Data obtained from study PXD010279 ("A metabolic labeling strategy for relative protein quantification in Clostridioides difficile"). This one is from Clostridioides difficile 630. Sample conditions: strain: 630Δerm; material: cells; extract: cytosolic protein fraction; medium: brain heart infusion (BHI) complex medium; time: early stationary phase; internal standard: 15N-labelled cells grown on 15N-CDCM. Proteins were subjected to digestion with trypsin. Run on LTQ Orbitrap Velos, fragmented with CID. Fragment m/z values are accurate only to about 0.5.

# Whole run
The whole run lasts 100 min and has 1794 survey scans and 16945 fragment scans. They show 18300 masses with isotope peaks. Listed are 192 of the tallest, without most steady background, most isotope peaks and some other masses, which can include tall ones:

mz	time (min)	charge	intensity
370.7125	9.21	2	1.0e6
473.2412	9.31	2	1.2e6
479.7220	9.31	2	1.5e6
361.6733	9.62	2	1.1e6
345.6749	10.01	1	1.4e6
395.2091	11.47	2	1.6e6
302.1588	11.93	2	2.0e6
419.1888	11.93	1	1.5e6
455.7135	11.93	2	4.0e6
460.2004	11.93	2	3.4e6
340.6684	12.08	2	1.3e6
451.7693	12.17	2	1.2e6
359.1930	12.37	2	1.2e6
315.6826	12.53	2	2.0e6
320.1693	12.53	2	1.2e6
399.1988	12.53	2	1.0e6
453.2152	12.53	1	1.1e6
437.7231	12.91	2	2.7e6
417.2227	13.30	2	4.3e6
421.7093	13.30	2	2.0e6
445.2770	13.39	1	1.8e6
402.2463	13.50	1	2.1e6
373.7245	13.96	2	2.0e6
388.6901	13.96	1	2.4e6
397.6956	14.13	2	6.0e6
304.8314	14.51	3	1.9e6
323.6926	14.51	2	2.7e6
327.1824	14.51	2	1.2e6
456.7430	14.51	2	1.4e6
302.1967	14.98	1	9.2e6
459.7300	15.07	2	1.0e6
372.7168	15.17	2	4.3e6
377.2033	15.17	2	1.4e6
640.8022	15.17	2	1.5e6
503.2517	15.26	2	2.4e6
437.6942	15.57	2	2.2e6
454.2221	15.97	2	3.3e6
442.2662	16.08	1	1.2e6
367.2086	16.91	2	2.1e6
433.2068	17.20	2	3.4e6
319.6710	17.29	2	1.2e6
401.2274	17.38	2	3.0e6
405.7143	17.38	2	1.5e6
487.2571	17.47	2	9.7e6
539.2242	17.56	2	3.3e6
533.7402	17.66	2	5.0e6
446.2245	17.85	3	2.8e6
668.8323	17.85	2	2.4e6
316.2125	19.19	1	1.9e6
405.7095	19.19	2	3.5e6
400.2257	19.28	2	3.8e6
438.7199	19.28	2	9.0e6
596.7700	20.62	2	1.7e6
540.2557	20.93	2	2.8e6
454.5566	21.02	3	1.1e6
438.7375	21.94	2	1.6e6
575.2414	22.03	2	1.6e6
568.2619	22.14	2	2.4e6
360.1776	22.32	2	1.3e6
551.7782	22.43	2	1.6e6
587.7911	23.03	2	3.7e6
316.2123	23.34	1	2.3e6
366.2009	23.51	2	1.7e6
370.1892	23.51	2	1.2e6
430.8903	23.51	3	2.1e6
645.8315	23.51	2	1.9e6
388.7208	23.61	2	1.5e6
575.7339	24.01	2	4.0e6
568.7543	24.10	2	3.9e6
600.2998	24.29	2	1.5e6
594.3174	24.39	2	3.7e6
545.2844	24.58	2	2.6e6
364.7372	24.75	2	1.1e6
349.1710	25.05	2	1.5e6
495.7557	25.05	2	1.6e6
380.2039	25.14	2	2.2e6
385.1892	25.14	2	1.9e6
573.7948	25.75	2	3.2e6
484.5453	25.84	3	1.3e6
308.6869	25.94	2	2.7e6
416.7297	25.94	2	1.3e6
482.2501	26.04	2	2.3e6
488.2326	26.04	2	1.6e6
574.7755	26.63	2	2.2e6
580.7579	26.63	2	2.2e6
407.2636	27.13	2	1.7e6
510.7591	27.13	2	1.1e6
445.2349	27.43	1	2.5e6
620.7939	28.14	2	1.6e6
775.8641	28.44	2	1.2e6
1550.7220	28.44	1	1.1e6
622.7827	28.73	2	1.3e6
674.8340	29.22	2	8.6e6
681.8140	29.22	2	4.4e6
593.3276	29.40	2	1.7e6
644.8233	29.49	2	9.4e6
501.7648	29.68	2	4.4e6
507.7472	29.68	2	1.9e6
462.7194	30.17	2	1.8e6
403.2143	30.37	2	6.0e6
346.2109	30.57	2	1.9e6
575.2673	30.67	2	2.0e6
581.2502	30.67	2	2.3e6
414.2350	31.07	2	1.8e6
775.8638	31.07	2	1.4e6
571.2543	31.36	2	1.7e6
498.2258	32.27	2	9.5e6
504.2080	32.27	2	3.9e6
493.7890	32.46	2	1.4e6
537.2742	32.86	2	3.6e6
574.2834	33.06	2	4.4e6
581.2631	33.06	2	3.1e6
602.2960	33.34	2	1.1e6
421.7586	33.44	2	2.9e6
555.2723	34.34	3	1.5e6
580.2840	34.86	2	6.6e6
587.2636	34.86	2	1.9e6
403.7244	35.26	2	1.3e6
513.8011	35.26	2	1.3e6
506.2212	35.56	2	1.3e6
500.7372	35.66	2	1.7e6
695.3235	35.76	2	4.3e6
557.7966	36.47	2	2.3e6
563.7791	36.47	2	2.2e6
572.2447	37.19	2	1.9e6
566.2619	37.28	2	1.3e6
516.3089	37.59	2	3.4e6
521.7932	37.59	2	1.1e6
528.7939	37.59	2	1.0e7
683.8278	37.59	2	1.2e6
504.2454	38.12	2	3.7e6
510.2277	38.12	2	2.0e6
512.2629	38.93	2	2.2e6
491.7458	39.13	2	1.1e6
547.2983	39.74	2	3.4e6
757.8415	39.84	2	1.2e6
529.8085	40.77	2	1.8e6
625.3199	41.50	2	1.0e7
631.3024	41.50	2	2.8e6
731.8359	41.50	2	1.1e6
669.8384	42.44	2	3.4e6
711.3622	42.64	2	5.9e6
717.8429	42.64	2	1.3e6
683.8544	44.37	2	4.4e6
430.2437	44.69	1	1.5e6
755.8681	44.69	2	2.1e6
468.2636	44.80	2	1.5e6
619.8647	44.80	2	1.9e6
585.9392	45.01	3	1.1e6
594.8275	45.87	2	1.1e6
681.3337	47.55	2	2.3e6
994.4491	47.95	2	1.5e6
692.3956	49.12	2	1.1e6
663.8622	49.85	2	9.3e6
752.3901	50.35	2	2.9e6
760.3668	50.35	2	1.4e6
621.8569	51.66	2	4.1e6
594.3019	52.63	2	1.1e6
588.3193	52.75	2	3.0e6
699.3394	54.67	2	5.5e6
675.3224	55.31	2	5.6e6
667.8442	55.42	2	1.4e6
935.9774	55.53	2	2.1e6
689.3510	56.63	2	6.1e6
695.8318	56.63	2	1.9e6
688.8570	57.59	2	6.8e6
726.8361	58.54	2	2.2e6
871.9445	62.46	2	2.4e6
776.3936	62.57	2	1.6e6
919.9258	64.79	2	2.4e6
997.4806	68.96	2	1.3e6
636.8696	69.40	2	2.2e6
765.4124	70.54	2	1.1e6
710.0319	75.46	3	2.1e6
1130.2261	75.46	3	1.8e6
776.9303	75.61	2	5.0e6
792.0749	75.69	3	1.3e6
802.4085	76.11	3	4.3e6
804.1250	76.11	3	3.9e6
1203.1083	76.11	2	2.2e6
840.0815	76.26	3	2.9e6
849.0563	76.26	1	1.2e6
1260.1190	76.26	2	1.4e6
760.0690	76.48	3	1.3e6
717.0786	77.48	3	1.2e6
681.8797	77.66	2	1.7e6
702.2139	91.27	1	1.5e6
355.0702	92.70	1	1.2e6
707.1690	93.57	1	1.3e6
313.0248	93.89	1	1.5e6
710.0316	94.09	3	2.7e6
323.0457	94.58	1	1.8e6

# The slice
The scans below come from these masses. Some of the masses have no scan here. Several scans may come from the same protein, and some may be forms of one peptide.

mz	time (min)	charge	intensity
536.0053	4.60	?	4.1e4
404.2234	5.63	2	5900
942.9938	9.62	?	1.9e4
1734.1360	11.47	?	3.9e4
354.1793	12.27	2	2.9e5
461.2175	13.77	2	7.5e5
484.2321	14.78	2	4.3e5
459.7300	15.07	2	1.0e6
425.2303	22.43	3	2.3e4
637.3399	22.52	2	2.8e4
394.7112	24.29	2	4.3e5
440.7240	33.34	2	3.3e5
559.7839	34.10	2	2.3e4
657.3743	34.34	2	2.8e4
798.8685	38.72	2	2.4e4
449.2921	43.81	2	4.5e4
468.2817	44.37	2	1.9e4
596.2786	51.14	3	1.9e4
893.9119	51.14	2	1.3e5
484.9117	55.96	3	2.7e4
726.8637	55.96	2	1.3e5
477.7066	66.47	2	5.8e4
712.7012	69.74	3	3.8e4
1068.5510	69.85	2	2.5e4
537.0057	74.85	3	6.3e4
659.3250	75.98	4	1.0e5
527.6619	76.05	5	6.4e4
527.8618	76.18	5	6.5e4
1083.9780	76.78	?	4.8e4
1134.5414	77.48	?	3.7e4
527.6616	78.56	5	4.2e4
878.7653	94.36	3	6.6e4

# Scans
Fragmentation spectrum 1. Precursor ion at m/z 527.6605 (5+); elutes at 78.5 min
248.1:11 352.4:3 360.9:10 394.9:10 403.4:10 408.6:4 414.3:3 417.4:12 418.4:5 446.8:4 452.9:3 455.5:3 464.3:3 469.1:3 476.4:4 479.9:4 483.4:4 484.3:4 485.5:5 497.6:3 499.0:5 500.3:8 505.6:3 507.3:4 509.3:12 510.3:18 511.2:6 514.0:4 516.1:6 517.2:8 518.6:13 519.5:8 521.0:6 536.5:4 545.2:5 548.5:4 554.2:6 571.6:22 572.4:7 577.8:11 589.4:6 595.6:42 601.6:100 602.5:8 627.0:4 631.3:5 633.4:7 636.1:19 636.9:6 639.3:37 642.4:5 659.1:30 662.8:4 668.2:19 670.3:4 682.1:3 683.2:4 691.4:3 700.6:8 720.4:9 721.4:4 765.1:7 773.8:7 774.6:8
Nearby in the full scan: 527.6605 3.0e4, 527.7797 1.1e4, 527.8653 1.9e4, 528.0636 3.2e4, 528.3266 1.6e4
Candidates:
1) KEGYNQIAAIFEETANNEKEHAK (near certain)
Protein: Rubrerythrin (rbr, Q18A24)
Peak annotations:
y16^3	601.6
y17^3	639.3
y11^2	636.1
b7^2	417.4
y15^3	577.8
b6^2	360.9
b6	720.4
y12^2	700.6
b6 iso1	721.4
y4	484.3

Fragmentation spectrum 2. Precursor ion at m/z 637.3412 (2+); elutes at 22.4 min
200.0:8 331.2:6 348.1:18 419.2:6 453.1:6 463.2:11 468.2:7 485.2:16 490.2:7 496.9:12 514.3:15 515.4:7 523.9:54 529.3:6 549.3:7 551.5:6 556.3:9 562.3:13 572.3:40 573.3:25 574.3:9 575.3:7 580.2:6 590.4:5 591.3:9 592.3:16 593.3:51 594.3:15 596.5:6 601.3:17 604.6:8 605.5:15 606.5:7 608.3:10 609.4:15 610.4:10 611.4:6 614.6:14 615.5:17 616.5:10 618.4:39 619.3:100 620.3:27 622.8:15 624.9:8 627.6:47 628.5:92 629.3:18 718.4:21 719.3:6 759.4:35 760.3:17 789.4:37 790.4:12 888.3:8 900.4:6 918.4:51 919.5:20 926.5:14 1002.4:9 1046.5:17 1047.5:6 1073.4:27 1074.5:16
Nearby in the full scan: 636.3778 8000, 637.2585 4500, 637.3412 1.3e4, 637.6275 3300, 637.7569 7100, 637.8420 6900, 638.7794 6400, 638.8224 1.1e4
Candidates:
1) NLKEAGVVDSGGK (near certain)
Protein: Phosphatase (CD630_25610, Q182P9)
Peak annotations:
parent-H2O^2	628.5
y11^2	523.9
y10	918.4
y9	789.4
y8	718.4
y10 iso1	919.5
y4	348.1
y11	1046.5
b4	485.2
b9	926.5
y6	562.3
y9 iso1	790.4
y5	463.2
b5	556.3
a2	200.0
b4-NH3	468.2
y12^2	580.2
y8 iso1	719.3
y11 iso1	1047.5
y10-H2O	900.4

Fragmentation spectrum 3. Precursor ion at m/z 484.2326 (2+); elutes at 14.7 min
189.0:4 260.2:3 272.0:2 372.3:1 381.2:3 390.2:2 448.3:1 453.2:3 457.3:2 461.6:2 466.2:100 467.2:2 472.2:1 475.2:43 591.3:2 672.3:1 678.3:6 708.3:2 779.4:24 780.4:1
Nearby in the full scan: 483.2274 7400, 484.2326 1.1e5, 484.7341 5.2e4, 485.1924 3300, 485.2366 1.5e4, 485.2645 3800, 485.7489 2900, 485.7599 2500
Candidates:
1) STTSTDDIK (near certain)
Protein: Phosphatase (CD630_25610, Q182P9)
Peak annotations:
parent-H2O^2	475.2
y7	779.4
y6	678.3
b2	189.0
y7-H2O^2	381.2
y2	260.2
b7	708.3
y5	591.3
y7^2	390.2
b3-H2O	272.0
y4-H2O	472.2
y7 iso1	780.4

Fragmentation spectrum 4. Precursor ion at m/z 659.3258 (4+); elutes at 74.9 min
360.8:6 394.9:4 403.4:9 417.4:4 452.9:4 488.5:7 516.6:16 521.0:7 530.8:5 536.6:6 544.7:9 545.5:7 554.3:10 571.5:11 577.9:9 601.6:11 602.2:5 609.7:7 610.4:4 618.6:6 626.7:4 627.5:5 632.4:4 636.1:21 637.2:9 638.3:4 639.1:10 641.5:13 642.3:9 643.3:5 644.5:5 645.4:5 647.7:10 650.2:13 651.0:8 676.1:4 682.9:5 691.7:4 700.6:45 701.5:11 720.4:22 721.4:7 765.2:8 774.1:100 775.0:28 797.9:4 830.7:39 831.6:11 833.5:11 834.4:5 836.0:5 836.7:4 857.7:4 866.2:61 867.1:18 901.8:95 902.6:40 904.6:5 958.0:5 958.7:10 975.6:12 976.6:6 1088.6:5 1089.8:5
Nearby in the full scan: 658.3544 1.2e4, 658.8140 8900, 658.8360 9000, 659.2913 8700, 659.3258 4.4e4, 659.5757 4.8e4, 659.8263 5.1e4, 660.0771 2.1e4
Same neutral mass as scan 1, in a different charge state, but 4 min earlier. Shared peaks include scan 1's b6, y11^2, y12^2, y15^3, y16^3 and y17^3.
Candidates:
1) KEGYNQIAAIFEETANNEKEHAK (very likely)
Protein: Rubrerythrin (rbr, Q18A24)
Peak annotations:
y13^2	774.1
y16^2	901.8
y15^2	866.2
y12^2	700.6
y14^2	830.7
b6	720.4
y11^2	636.1
y13^3	516.6
b9	975.6
y10^2	571.5
y16^3	601.6
b7 or b15^2	833.5
y14^3	554.3
y17^3	639.1
y15^3	577.9
b10^2	544.7
b6 iso1	721.4
b11^2	618.6
b9 iso1	976.6
y17^2	958.0
b10	1088.6
b12^2	682.9
b8	904.6

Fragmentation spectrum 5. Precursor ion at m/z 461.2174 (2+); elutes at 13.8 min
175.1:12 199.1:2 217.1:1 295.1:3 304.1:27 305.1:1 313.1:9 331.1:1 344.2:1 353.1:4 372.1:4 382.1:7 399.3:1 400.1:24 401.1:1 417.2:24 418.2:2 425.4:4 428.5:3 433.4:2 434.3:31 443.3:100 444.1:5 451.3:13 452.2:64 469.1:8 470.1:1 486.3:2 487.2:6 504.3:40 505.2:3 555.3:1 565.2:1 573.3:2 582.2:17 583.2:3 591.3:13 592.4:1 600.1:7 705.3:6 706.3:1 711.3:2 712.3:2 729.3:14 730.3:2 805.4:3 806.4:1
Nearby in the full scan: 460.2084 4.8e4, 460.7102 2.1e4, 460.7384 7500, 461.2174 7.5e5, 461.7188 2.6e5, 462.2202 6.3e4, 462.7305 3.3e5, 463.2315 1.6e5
Candidates:
1) ESNSSLER (near certain)
Protein: Phosphatase (CD630_25610, Q182P9)
Peak annotations:
parent-H2O^2	452.2
y4	504.3
y2	304.1
b4-H2O	400.1
y3	417.2
b7-H2O	729.3
y5	591.3
y1	175.1
b3-H2O	313.1
b6-H2O	600.1
y6	705.3
y6^2	353.1
y4-H2O	486.3
y5 iso1	592.4
y6 iso1	706.3

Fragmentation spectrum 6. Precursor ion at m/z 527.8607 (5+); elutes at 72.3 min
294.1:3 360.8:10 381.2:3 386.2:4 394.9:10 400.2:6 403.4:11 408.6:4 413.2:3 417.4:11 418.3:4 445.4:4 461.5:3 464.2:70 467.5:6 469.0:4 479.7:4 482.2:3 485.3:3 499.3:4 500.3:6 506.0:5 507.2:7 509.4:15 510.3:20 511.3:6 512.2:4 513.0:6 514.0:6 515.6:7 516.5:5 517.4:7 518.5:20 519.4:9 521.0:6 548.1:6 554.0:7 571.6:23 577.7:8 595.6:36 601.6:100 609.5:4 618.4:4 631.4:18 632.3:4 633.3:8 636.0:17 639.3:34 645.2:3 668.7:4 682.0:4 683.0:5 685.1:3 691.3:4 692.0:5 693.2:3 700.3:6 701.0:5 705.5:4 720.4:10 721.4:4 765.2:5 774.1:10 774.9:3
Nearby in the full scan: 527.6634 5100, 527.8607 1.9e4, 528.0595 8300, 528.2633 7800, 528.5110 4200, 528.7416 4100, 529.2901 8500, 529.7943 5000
Candidates:
1) KEGYNQIAAIFEETANNEKEHAK as its M+1 isotope (likely)
Protein: Rubrerythrin (rbr, Q18A24), if the peptide is right
Peak annotations:
y16^3	601.6
y17^3	639.3
y10^2 or y15-H2O^3	571.6
y11^2	636.0
b7^2	417.4
b6^2	360.8
y13^2	774.1
b6	720.4
y15^3	577.7
b6 iso1	721.4

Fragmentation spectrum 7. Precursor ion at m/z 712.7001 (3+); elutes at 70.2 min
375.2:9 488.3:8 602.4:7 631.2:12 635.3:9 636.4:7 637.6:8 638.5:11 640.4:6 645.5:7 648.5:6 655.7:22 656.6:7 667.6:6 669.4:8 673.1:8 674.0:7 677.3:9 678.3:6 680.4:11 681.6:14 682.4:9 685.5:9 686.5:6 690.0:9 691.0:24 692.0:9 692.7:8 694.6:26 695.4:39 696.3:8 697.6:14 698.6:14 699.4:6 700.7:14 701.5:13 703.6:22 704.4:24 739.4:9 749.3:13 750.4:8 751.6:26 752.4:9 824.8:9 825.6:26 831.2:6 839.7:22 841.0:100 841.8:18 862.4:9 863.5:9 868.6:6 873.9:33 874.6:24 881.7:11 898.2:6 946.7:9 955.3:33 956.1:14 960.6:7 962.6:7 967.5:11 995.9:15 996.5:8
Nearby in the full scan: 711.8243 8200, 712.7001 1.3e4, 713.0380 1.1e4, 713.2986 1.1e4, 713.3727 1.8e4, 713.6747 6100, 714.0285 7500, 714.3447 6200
Candidates:
1) NIFIFPNNSNIIM[+15.9949]AANQAK (near certain)
Protein: Phosphatase (CD630_25610, Q182P9)
Peak annotations:
y17^2	955.3
y14^2	751.6
b12^2	694.6
y7	749.3
y16^2	881.7
b3	375.2
b5	635.3
y8	862.4
b4 or y9^2	488.3
y6	602.4
b8	960.6

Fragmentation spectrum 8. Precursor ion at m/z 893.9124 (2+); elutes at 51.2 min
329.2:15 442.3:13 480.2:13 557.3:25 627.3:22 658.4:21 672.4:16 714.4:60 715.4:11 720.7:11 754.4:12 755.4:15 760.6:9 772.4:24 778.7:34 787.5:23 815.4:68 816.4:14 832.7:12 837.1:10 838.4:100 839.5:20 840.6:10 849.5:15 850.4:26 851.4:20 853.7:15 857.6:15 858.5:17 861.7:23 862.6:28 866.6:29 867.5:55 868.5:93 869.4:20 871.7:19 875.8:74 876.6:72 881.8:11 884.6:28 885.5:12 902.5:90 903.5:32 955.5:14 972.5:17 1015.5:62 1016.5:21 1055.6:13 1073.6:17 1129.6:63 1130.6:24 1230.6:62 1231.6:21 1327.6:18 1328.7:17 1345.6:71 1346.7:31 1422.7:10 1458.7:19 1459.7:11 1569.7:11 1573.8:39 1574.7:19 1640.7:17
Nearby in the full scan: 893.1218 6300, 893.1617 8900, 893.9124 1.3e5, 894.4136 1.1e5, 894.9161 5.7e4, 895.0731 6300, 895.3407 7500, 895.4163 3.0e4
Candidates:
1) NVDLDTNISTSM[+15.9949]DFAK (near certain)
Protein: Phosphatase (CD630_25610, Q182P9)
Peak annotations:
b8-NH3	868.5
y8	902.5
y12	1345.6
y7	815.4
y10	1129.6
y9	1015.5
y11	1230.6
y6	714.4
b8-H2O	867.5
y14	1573.8
y8 iso1	903.5
y12 iso1	1346.7
b5	557.3
b7	772.4
y10 iso1	1130.6
y14^2	787.5
y5	627.3
y11 iso1	1231.6
y9 iso1	1016.5
b6	658.4
b8-NH3 iso1	869.4
y13	1458.7
y14 iso1	1574.7
y12-H2O	1327.6
b9	972.5
b15	1640.7
y12-H2O iso1	1328.7
b10	1073.6
b7-NH3	755.4
b3	329.2
b9-NH3	955.5
y7 iso1	816.4
b4	442.3
y4	480.2
b10-H2O	1055.6
b7-H2O	754.4
y6 iso1	715.4
y13 iso1	1459.7
b14	1569.7
y15^2	837.1
b13	1422.7

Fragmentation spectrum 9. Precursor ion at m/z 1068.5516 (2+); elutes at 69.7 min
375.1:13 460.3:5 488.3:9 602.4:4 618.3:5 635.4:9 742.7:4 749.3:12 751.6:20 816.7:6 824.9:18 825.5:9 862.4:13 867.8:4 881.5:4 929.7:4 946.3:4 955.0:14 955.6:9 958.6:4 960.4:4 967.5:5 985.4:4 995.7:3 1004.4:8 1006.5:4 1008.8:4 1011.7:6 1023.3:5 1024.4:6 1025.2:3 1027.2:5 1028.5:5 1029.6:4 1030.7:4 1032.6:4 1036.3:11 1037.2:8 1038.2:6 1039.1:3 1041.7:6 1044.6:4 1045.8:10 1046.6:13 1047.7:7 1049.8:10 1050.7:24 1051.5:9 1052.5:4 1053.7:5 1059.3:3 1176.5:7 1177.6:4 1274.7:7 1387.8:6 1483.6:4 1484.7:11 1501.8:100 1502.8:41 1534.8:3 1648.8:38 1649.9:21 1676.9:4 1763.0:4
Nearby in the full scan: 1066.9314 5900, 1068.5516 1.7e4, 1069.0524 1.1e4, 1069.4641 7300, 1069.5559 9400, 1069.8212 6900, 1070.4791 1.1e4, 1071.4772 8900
The same neutral mass as scan 7, in a different charge state. The peaks in common include that scan's b5, b8, y6, y7, y8, y14^2, y16^2 and y17^2.
Candidates:
1) NIFIFPNNSNIIM[+15.9949]AANQAK (near certain)
Protein: Phosphatase (CD630_25610, Q182P9)
Peak annotations:
y14	1501.8
y14 iso1	1502.8
y15	1648.8
y15 iso1	1649.9
y14^2	751.6
y15^2	824.9
y17^2	955.0
b3	375.1
y8	862.4
y7	749.3
y14-NH3	1484.7
b4	488.3
b5	635.4
y11	1176.5
b11	1274.7
b12	1387.8
y18^2	1011.7
b5-NH3	618.3
b15	1676.9
y16^2	881.5
y11 iso1	1177.6
y6	602.4
b8	960.4
y9-NH3	958.6
y14-H2O	1483.6
b13	1534.8

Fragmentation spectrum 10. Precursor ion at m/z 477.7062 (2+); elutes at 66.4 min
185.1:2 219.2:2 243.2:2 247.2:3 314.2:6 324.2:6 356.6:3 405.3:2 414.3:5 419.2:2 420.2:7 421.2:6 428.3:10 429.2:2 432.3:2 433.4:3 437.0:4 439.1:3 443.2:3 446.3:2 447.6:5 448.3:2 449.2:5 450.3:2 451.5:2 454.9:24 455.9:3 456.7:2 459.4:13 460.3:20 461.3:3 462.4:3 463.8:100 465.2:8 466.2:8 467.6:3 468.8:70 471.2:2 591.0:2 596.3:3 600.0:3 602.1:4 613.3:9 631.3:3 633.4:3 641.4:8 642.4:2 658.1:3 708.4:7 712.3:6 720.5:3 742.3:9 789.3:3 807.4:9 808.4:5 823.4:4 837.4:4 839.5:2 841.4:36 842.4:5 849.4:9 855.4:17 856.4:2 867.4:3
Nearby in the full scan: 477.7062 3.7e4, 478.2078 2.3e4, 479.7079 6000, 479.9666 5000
Candidates: unknown

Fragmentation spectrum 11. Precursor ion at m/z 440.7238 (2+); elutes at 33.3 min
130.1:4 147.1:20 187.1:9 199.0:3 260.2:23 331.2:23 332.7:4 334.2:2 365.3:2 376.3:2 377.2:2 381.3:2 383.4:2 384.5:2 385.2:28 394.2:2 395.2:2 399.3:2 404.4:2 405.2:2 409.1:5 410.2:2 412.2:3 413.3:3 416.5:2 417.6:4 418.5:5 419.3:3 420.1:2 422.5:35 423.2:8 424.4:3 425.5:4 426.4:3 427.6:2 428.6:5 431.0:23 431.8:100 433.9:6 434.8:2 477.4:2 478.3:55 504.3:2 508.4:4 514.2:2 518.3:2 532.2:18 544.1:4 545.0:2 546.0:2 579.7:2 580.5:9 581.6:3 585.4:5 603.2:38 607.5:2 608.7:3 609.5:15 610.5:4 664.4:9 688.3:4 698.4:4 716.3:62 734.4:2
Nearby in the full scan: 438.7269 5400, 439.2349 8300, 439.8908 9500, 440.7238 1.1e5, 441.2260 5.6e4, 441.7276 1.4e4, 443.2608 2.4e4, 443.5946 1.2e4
Candidates:
1) ESGEFAIK (near certain)
Protein: Phosphatase (CD630_25610, Q182P9)
Peak annotations:
parent-H2O^2	431.8
b7-H2O	716.3
y4	478.3
b6-H2O	603.2
b4-H2O	385.2
y3	331.2
y2	260.2
y1	147.1
b5-H2O	532.2
y6	664.4
y6^2	332.7
y1-NH3	130.1
b2-H2O	199.0

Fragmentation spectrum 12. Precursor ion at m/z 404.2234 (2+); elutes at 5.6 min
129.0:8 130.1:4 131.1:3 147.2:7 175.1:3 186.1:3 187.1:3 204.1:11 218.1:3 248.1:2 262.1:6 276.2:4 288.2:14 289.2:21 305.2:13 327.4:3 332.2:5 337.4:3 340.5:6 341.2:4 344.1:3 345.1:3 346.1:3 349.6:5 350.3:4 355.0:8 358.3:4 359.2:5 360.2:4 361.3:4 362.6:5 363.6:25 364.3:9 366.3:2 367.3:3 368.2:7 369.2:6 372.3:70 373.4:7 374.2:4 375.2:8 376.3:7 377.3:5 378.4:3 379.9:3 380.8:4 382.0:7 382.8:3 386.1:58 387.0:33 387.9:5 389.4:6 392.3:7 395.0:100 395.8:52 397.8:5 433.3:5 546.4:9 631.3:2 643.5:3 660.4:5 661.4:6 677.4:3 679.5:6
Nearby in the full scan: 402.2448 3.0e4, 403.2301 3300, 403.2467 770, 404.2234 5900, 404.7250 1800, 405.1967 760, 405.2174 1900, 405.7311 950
Candidates:
1) M[+15.9949]NLKGTK (near certain)
Protein: Rubrerythrin (rbr, Q18A24)
Peak annotations:
parent-H2O^2	395.0
y3-NH3	288.2
y3	305.2
y5	546.4
y1-H2O	129.0
b3	375.2
y1	147.2
b2	262.1
b6	661.4
y4	433.3
y6	660.4
b3-NH3	358.3
y2	248.1

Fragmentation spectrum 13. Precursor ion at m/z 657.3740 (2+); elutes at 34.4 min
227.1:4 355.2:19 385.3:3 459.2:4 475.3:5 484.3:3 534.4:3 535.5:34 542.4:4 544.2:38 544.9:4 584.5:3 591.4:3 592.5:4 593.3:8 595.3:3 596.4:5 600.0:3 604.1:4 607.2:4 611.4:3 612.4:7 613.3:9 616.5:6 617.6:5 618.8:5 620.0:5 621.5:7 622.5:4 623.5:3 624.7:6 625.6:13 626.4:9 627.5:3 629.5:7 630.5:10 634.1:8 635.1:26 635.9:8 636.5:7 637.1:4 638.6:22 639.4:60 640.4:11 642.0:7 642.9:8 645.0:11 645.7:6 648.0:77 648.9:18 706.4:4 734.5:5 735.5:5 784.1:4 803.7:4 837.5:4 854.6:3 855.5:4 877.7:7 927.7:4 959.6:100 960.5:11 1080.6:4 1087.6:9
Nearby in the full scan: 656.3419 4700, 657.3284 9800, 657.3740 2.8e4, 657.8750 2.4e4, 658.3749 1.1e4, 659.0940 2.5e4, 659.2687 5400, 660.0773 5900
Candidates:
1) LIQPSSNVQISK (very likely)
Protein: Trans-4-hydroxy-L-proline dehydratase (pflD, A0A031WDE4)
Peak annotations:
y9	959.6
parent-H2O^2	648.0
y10^2	544.2
y10-H2O^2	535.5
b3	355.2
y9 iso1	960.5
y10	1087.6
y4	475.3
b2	227.1
b10	1080.6

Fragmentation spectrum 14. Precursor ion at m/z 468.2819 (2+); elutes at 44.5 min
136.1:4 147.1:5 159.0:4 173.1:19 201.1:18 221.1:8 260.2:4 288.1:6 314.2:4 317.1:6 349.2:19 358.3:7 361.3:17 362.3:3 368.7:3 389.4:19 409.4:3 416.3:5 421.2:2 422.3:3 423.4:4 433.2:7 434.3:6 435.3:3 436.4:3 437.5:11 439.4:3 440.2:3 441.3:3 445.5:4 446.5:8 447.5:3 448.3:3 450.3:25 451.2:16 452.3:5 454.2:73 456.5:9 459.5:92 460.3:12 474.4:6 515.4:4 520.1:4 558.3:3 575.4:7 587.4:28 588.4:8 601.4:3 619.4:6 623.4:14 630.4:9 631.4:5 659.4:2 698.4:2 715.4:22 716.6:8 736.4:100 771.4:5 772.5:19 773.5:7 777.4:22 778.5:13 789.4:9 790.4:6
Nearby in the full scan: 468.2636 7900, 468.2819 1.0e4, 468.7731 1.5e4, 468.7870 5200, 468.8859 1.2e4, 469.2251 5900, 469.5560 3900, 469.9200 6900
Candidates:
1) YGQLLTIK (near certain)
Protein: Phosphatase (CD630_25610, Q182P9)
Peak annotations:
parent-H2O^2	459.5
y5	587.4
y6	715.4
y7	772.5
b3 or y6-H2O^2	349.2
y3	361.3
b7	789.4
y6 iso1	716.6
y5 iso1	588.4
b2	221.1
b5	575.4
y7 iso1	773.5
y4	474.4
b7 iso1	790.4
b7-H2O	771.4
y1	147.1
y2	260.2
b5-NH3	558.3
y3 iso1	362.3
b6-NH3	659.4
y6-NH3	698.4

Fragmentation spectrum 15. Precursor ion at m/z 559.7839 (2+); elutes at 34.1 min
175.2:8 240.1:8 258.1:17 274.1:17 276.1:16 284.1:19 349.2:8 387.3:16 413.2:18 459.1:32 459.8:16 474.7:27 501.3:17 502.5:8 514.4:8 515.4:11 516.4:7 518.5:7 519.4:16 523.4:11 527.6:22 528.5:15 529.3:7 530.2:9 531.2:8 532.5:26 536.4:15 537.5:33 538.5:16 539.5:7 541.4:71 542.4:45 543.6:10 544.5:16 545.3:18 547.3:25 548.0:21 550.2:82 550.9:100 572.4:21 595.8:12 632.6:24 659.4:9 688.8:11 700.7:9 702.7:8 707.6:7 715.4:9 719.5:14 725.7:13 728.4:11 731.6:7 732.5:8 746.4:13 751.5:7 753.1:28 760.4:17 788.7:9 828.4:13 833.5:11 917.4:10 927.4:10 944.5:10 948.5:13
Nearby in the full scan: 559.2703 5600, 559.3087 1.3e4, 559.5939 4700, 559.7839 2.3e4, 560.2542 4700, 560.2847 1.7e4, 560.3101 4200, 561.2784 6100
Candidates:
1) GLDNM[+15.9949]ANLVR (near certain)
Protein: Trans-4-hydroxy-L-proline dehydratase (pflD, A0A031WDE4)
Peak annotations:
parent-H2O^2	550.9
b5	547.3
y5	572.4
y4	501.3
y2	274.1
a3	258.1
y3	387.3
y6	719.5
y8	948.5
b8-NH3	828.4
y7	833.5
b9	944.5
b9-NH3	927.4
b5-NH3	530.2
y1	175.2
b7	732.5

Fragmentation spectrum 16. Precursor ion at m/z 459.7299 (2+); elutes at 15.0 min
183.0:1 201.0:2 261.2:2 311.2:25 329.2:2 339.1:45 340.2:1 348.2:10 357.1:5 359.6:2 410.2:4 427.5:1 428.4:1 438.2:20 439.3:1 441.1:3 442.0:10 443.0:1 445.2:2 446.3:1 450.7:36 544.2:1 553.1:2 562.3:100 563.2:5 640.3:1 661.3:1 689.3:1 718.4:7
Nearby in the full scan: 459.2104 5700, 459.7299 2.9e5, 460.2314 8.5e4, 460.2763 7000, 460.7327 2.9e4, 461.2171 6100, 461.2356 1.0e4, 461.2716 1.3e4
Relative to scan 2, the neutral mass is about 355.22 Da lighter. Shared peaks include scan 2's y4, y6 and y8.
Candidates:
1) EAGVVDSGGK (near certain)
Protein: Phosphatase (CD630_25610, Q182P9)
Peak annotations:
y6	562.3
b4-H2O	339.1
parent-H2O^2	450.7
b5-H2O	438.2
y4	348.2
y8	718.4
y6 iso1	563.2
b4	357.1
y8^2	359.6
y5-H2O	445.2
a4	329.2
b5-H2O iso1	439.3

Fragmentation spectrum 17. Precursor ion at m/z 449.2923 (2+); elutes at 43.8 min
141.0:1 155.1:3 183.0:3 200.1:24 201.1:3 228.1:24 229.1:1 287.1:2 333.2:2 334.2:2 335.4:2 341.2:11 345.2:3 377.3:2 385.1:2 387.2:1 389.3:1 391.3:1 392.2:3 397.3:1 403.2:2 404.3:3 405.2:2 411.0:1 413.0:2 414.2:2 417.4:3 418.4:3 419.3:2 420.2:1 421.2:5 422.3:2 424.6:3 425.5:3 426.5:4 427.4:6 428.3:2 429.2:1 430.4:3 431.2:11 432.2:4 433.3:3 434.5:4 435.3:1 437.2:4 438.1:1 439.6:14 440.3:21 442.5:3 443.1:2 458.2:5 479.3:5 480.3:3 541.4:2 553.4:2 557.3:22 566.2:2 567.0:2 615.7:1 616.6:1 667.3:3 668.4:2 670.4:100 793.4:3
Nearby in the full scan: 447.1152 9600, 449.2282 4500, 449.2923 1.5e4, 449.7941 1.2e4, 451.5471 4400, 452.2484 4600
Candidates:
1) NIIVIPTK (near certain)
Protein: Phosphatase (CD630_25610, Q182P9)
Peak annotations:
y6	670.4
b2	228.1
a2	200.1
y5	557.3
b3	341.2
y4	458.2
y7^2	392.2
y3	345.2

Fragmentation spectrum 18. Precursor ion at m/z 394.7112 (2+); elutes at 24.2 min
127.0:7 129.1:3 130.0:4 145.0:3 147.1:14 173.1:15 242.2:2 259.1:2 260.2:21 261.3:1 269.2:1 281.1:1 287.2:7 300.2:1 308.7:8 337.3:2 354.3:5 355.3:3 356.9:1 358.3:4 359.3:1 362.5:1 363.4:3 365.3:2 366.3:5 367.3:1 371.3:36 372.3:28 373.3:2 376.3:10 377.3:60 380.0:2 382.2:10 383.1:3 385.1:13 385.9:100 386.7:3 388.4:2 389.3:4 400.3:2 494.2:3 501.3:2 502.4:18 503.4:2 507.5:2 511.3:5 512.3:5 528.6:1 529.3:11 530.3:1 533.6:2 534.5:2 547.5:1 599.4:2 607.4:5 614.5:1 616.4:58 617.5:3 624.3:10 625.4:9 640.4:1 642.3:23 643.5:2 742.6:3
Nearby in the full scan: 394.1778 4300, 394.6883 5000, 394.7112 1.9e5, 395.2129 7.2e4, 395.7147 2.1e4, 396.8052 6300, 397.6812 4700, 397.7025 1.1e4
Candidates:
1) GDNIEIK (near certain)
Protein: Phosphatase (CD630_25610, Q182P9)
Peak annotations:
parent-H2O^2	385.9
y5	616.4
y3-H2O	371.3
b6	642.3
y2	260.2
y4	502.4
b2	173.1
y1	147.1
b5	529.3
b6-H2O	624.3
b4-H2O	382.2
y5^2	308.7
b3	287.2
y6^2	366.3
b5-H2O	511.3
y3	389.3
y5 iso1	617.5
y1-H2O	129.1
b6 iso1	643.5
y5-NH3	599.4
y4 iso1	503.4
b5 iso1	530.3

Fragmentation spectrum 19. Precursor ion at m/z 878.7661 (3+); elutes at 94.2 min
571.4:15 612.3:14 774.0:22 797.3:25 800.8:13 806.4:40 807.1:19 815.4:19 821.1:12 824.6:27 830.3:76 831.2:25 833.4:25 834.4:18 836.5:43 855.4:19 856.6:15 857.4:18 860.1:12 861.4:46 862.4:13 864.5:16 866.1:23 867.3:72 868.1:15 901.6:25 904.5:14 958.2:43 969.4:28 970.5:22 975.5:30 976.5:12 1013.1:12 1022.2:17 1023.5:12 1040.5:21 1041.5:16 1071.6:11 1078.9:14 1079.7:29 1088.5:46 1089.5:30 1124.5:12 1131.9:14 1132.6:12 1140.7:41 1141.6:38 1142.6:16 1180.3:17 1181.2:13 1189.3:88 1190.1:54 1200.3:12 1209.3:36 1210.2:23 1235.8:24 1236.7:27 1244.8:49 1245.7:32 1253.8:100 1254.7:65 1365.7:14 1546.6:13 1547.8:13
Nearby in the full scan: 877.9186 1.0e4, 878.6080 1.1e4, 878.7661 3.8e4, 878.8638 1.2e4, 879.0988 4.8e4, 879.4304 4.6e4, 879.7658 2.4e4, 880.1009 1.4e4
Same neutral mass as scan 4, in a different charge state, but 19 min later. Recurring here: scan 4's b8, b9, b10, y10^2, y13^2, y15^2, y16^2 and y17^2.
Candidates:
1) KEGYNQIAAIFEETANNEKEHAK (near certain)
Protein: Rubrerythrin (rbr, Q18A24)
Peak annotations:
y22^2	1253.8
y21^2	1189.3
y14^2 or b22^3	830.3
b22^2	1244.8
b10	1088.5
y22^3	836.5
y17^2	958.2
b20^2	1140.7
b21^3	806.4
b21^2	1209.3
b9	975.5
b10 iso1	1089.5
y8	969.4
y16^2	901.6
b7 or b15^2	833.4
b11 or b22-H2O^2	1235.8
y15^2	866.1
y13^2	774.0
y9	1040.5
y7	855.4
b7-H2O	815.4
y18^2	1022.2
y9 iso1	1041.5
y10^2	571.4
b8	904.5
y5	612.3
y19^2	1078.9
y13 iso1	1547.8
y13	1546.6
y10-NH3	1124.5
b9 iso1	976.5
y9-NH3	1023.5

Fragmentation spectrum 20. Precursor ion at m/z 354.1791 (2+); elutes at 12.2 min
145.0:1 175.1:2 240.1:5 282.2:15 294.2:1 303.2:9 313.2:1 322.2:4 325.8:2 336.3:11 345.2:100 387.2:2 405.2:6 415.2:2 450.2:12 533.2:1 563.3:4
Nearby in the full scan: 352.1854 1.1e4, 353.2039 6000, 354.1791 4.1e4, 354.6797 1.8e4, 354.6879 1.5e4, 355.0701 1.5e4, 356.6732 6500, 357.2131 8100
Candidates:
1) GSLM[+15.9949]GAR (near certain)
Protein: Phosphatase (CD630_25610, Q182P9)
Peak annotations:
parent-H2O^2	345.2
y5^2	282.2
y4	450.2
y3	303.2
b4	405.2
b3-H2O	240.1
y5	563.3
b4-H2O	387.2
y6^2	325.8
y1	175.1
b2	145.0

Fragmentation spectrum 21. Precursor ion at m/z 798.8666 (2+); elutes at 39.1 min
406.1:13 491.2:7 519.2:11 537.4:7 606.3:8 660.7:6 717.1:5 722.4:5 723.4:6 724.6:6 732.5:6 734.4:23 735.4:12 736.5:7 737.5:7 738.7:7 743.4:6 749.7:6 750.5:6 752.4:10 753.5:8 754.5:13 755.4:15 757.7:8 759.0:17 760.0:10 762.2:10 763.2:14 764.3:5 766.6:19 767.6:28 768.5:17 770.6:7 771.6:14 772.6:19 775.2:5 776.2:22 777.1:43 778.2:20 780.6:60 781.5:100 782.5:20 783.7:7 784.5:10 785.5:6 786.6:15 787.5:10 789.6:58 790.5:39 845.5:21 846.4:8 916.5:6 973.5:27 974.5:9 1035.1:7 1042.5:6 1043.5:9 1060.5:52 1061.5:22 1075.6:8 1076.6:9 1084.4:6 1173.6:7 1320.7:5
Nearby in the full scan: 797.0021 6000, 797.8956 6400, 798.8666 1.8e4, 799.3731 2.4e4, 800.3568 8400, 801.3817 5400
Candidates:
1) EM[+15.9949]FISGANNLQN[+0.9840]NK (long shot)
2) EM[+15.9949]FISGANNLQNN[+0.9840]K (long shot)
3) EM[+15.9949]FISGANN[+0.9840]LQNNK (long shot)
4) EM[+15.9949]FISGAN[+0.9840]NLQNNK (long shot)
These differ only in where the modification sits.
Protein: Phosphatase (CD630_25610, Q182P9)
Peak annotations (first sequence):
parent-H2O^2	789.6
y10	1060.5
y9	973.5
b7-H2O or y13^2	734.4
y10 iso1	1061.5
y7	845.5
b3-H2O	406.1
b4-H2O	519.2
b7	752.4
y9 iso1	974.5
y10-NH3	1043.5
b10-NH3	1076.6
b5-H2O	606.3
y7 iso1	846.4
b10-H2O	1075.6
b4	537.4
y11	1173.6
y10-H2O	1042.5
y8	916.5
y12	1320.7

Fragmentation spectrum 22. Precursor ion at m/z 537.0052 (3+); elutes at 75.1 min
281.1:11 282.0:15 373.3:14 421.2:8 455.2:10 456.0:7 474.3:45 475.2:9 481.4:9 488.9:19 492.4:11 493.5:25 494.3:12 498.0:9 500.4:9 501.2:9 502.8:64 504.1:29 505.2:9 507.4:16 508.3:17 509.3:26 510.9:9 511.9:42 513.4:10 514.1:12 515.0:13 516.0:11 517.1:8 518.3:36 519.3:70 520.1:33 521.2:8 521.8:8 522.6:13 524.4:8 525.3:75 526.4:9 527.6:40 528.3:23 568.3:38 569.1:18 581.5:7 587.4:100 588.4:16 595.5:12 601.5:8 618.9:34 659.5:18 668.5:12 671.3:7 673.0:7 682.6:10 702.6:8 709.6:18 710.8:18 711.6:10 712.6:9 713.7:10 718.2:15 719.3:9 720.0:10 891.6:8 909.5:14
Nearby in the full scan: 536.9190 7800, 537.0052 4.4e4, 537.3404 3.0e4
Candidates:
1) AVIKPIEGTILTVVR (near certain)
Protein: Phosphatase (CD630_25610, Q182P9)
Peak annotations:
y5	587.4
b10-H2O^2	502.8
y4	474.3
b10^2	511.9
b11^2	568.3
b12^2	618.9
b5	509.3
y5 iso1	588.4
b14^2	718.2
b9	909.5
y3	373.3
b13^2	668.5
b5-NH3	492.4
b9^2	455.2
y13^2	720.0
y4 iso1	475.2

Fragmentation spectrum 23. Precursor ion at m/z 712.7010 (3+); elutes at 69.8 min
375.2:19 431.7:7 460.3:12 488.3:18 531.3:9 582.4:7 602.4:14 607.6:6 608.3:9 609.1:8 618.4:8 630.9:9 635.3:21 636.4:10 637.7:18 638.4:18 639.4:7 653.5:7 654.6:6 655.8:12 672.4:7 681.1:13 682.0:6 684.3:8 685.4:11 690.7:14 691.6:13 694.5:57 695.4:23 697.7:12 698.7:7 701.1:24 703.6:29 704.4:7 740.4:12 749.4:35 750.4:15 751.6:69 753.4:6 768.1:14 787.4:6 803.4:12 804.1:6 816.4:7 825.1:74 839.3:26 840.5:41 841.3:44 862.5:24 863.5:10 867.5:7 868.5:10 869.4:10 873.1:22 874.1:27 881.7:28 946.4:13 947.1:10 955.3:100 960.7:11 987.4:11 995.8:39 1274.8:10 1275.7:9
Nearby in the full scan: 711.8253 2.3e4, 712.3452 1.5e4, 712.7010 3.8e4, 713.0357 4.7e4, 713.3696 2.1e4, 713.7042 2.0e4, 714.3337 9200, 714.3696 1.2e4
The same precursor as scan 7 and at about the same time. Recurring here: that scan's b5, b12^2, y6, y7, y8, y14^2, y16^2 and y17^2.
Candidates:
1) NIFIFPNNSNIIM[+15.9949]AANQAK (near certain)
Protein: Phosphatase (CD630_25610, Q182P9)
Peak annotations:
y17^2	955.3
y15^2	825.1
y14^2	751.6
b12^2	694.5
b18^2	995.8
y7	749.4
y16^2	881.7
y8	862.5
b5	635.3
b3	375.2
b4 or y9^2	488.3
y7 iso1	750.4
b13^2	768.1
y6	602.4
y4	460.3
b14^2	803.4
b12-H2O^2	685.4
y8 iso1	863.5
b5 iso1	636.4
b11	1274.8
b11 iso1	1275.7
y5	531.3
b5-NH3	618.4
y8^2	431.7

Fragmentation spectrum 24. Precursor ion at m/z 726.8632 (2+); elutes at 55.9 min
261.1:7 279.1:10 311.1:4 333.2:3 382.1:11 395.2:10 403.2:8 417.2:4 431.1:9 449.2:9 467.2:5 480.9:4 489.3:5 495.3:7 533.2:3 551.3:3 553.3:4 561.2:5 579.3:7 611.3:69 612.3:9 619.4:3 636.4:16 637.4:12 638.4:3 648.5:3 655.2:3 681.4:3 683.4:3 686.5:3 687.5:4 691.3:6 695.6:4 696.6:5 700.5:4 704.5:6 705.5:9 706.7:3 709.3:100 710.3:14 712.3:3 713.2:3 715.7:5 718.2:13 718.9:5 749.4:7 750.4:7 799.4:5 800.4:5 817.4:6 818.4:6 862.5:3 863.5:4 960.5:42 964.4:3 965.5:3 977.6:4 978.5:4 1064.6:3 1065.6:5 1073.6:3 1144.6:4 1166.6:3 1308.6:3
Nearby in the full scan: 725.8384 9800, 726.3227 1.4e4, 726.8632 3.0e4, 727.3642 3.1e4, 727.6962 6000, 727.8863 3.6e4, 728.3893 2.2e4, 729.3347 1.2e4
Candidates:
1) GTETSDLIFENVK (near certain)
Protein: Acyl-CoA dehydrogenase, short-chain specific (acdB, Q188I5)
Peak annotations:
y8-NH3	960.5
y5	636.4
parent-H2O^2	718.2
y6	749.4
b8	817.4
b7	704.5
b8-H2O	799.4
y4	489.3
a10	1065.6
y8	977.6
y7	862.5
b7-H2O	686.5
y9	1064.6
y5-NH3	619.4
b9	964.4

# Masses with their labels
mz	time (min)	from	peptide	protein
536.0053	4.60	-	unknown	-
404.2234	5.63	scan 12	M[+15.9949]NLKGTK	rbr
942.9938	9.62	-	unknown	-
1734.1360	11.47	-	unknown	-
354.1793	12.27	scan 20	GSLM[+15.9949]GAR	Phosphatase (Q182P9)
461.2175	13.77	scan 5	ESNSSLER	Phosphatase (Q182P9)
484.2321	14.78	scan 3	STTSTDDIK	Phosphatase (Q182P9)
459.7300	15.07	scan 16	EAGVVDSGGK	Phosphatase (Q182P9)
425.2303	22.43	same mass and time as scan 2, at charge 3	NLKEAGVVDSGGK	Phosphatase (Q182P9)
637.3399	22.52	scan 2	NLKEAGVVDSGGK	Phosphatase (Q182P9)
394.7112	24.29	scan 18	GDNIEIK	Phosphatase (Q182P9)
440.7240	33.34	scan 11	ESGEFAIK	Phosphatase (Q182P9)
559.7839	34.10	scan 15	GLDNM[+15.9949]ANLVR	pflD
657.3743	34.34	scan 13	LIQPSSNVQISK	pflD
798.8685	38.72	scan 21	EM[+15.9949]FISGANNLQN[+0.9840]NK (site uncertain)	Phosphatase (Q182P9)
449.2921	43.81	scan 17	NIIVIPTK	Phosphatase (Q182P9)
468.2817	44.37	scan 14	YGQLLTIK	Phosphatase (Q182P9)
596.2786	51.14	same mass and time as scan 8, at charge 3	NVDLDTNISTSM[+15.9949]DFAK	Phosphatase (Q182P9)
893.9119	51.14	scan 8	NVDLDTNISTSM[+15.9949]DFAK	Phosphatase (Q182P9)
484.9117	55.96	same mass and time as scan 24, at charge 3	GTETSDLIFENVK	acdB
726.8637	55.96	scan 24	GTETSDLIFENVK	acdB
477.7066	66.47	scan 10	unknown	-
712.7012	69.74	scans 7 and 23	NIFIFPNNSNIIM[+15.9949]AANQAK	Phosphatase (Q182P9)
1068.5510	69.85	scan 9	NIFIFPNNSNIIM[+15.9949]AANQAK	Phosphatase (Q182P9)
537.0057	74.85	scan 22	AVIKPIEGTILTVVR	Phosphatase (Q182P9)
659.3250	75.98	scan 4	KEGYNQIAAIFEETANNEKEHAK	rbr
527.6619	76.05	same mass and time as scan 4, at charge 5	KEGYNQIAAIFEETANNEKEHAK	rbr
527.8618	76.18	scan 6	KEGYNQIAAIFEETANNEKEHAK as its M+1 isotope (uncertain)	rbr, if the peptide is right
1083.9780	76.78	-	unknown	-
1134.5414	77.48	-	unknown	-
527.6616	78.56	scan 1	KEGYNQIAAIFEETANNEKEHAK	rbr
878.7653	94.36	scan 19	KEGYNQIAAIFEETANNEKEHAK	rbr

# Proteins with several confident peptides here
- Scans 1, 4, 12 and 19: 2 peptides of Rubrerythrin (rbr, Q18A24). These scans cover residues 1-7 and 35-57 of its 178 residues. Scan 6 may belong here too.
- Scans 2, 3, 5, 7, 8, 9, 11, 14, 16, 17, 18, 20, 21, 22 and 23: 13 peptides of Phosphatase (CD630_25610, Q182P9). These scans cover residues 12-25, 74-80, 123-145, 163-170, 177-189, 204-235, 293-300, 380-398 and 404-411 of its 547 residues.
- Scans 13 and 15: 2 peptides of Trans-4-hydroxy-L-proline dehydratase (pflD, A0A031WDE4). These scans cover residues 372-383 and 717-726 of its 789 residues.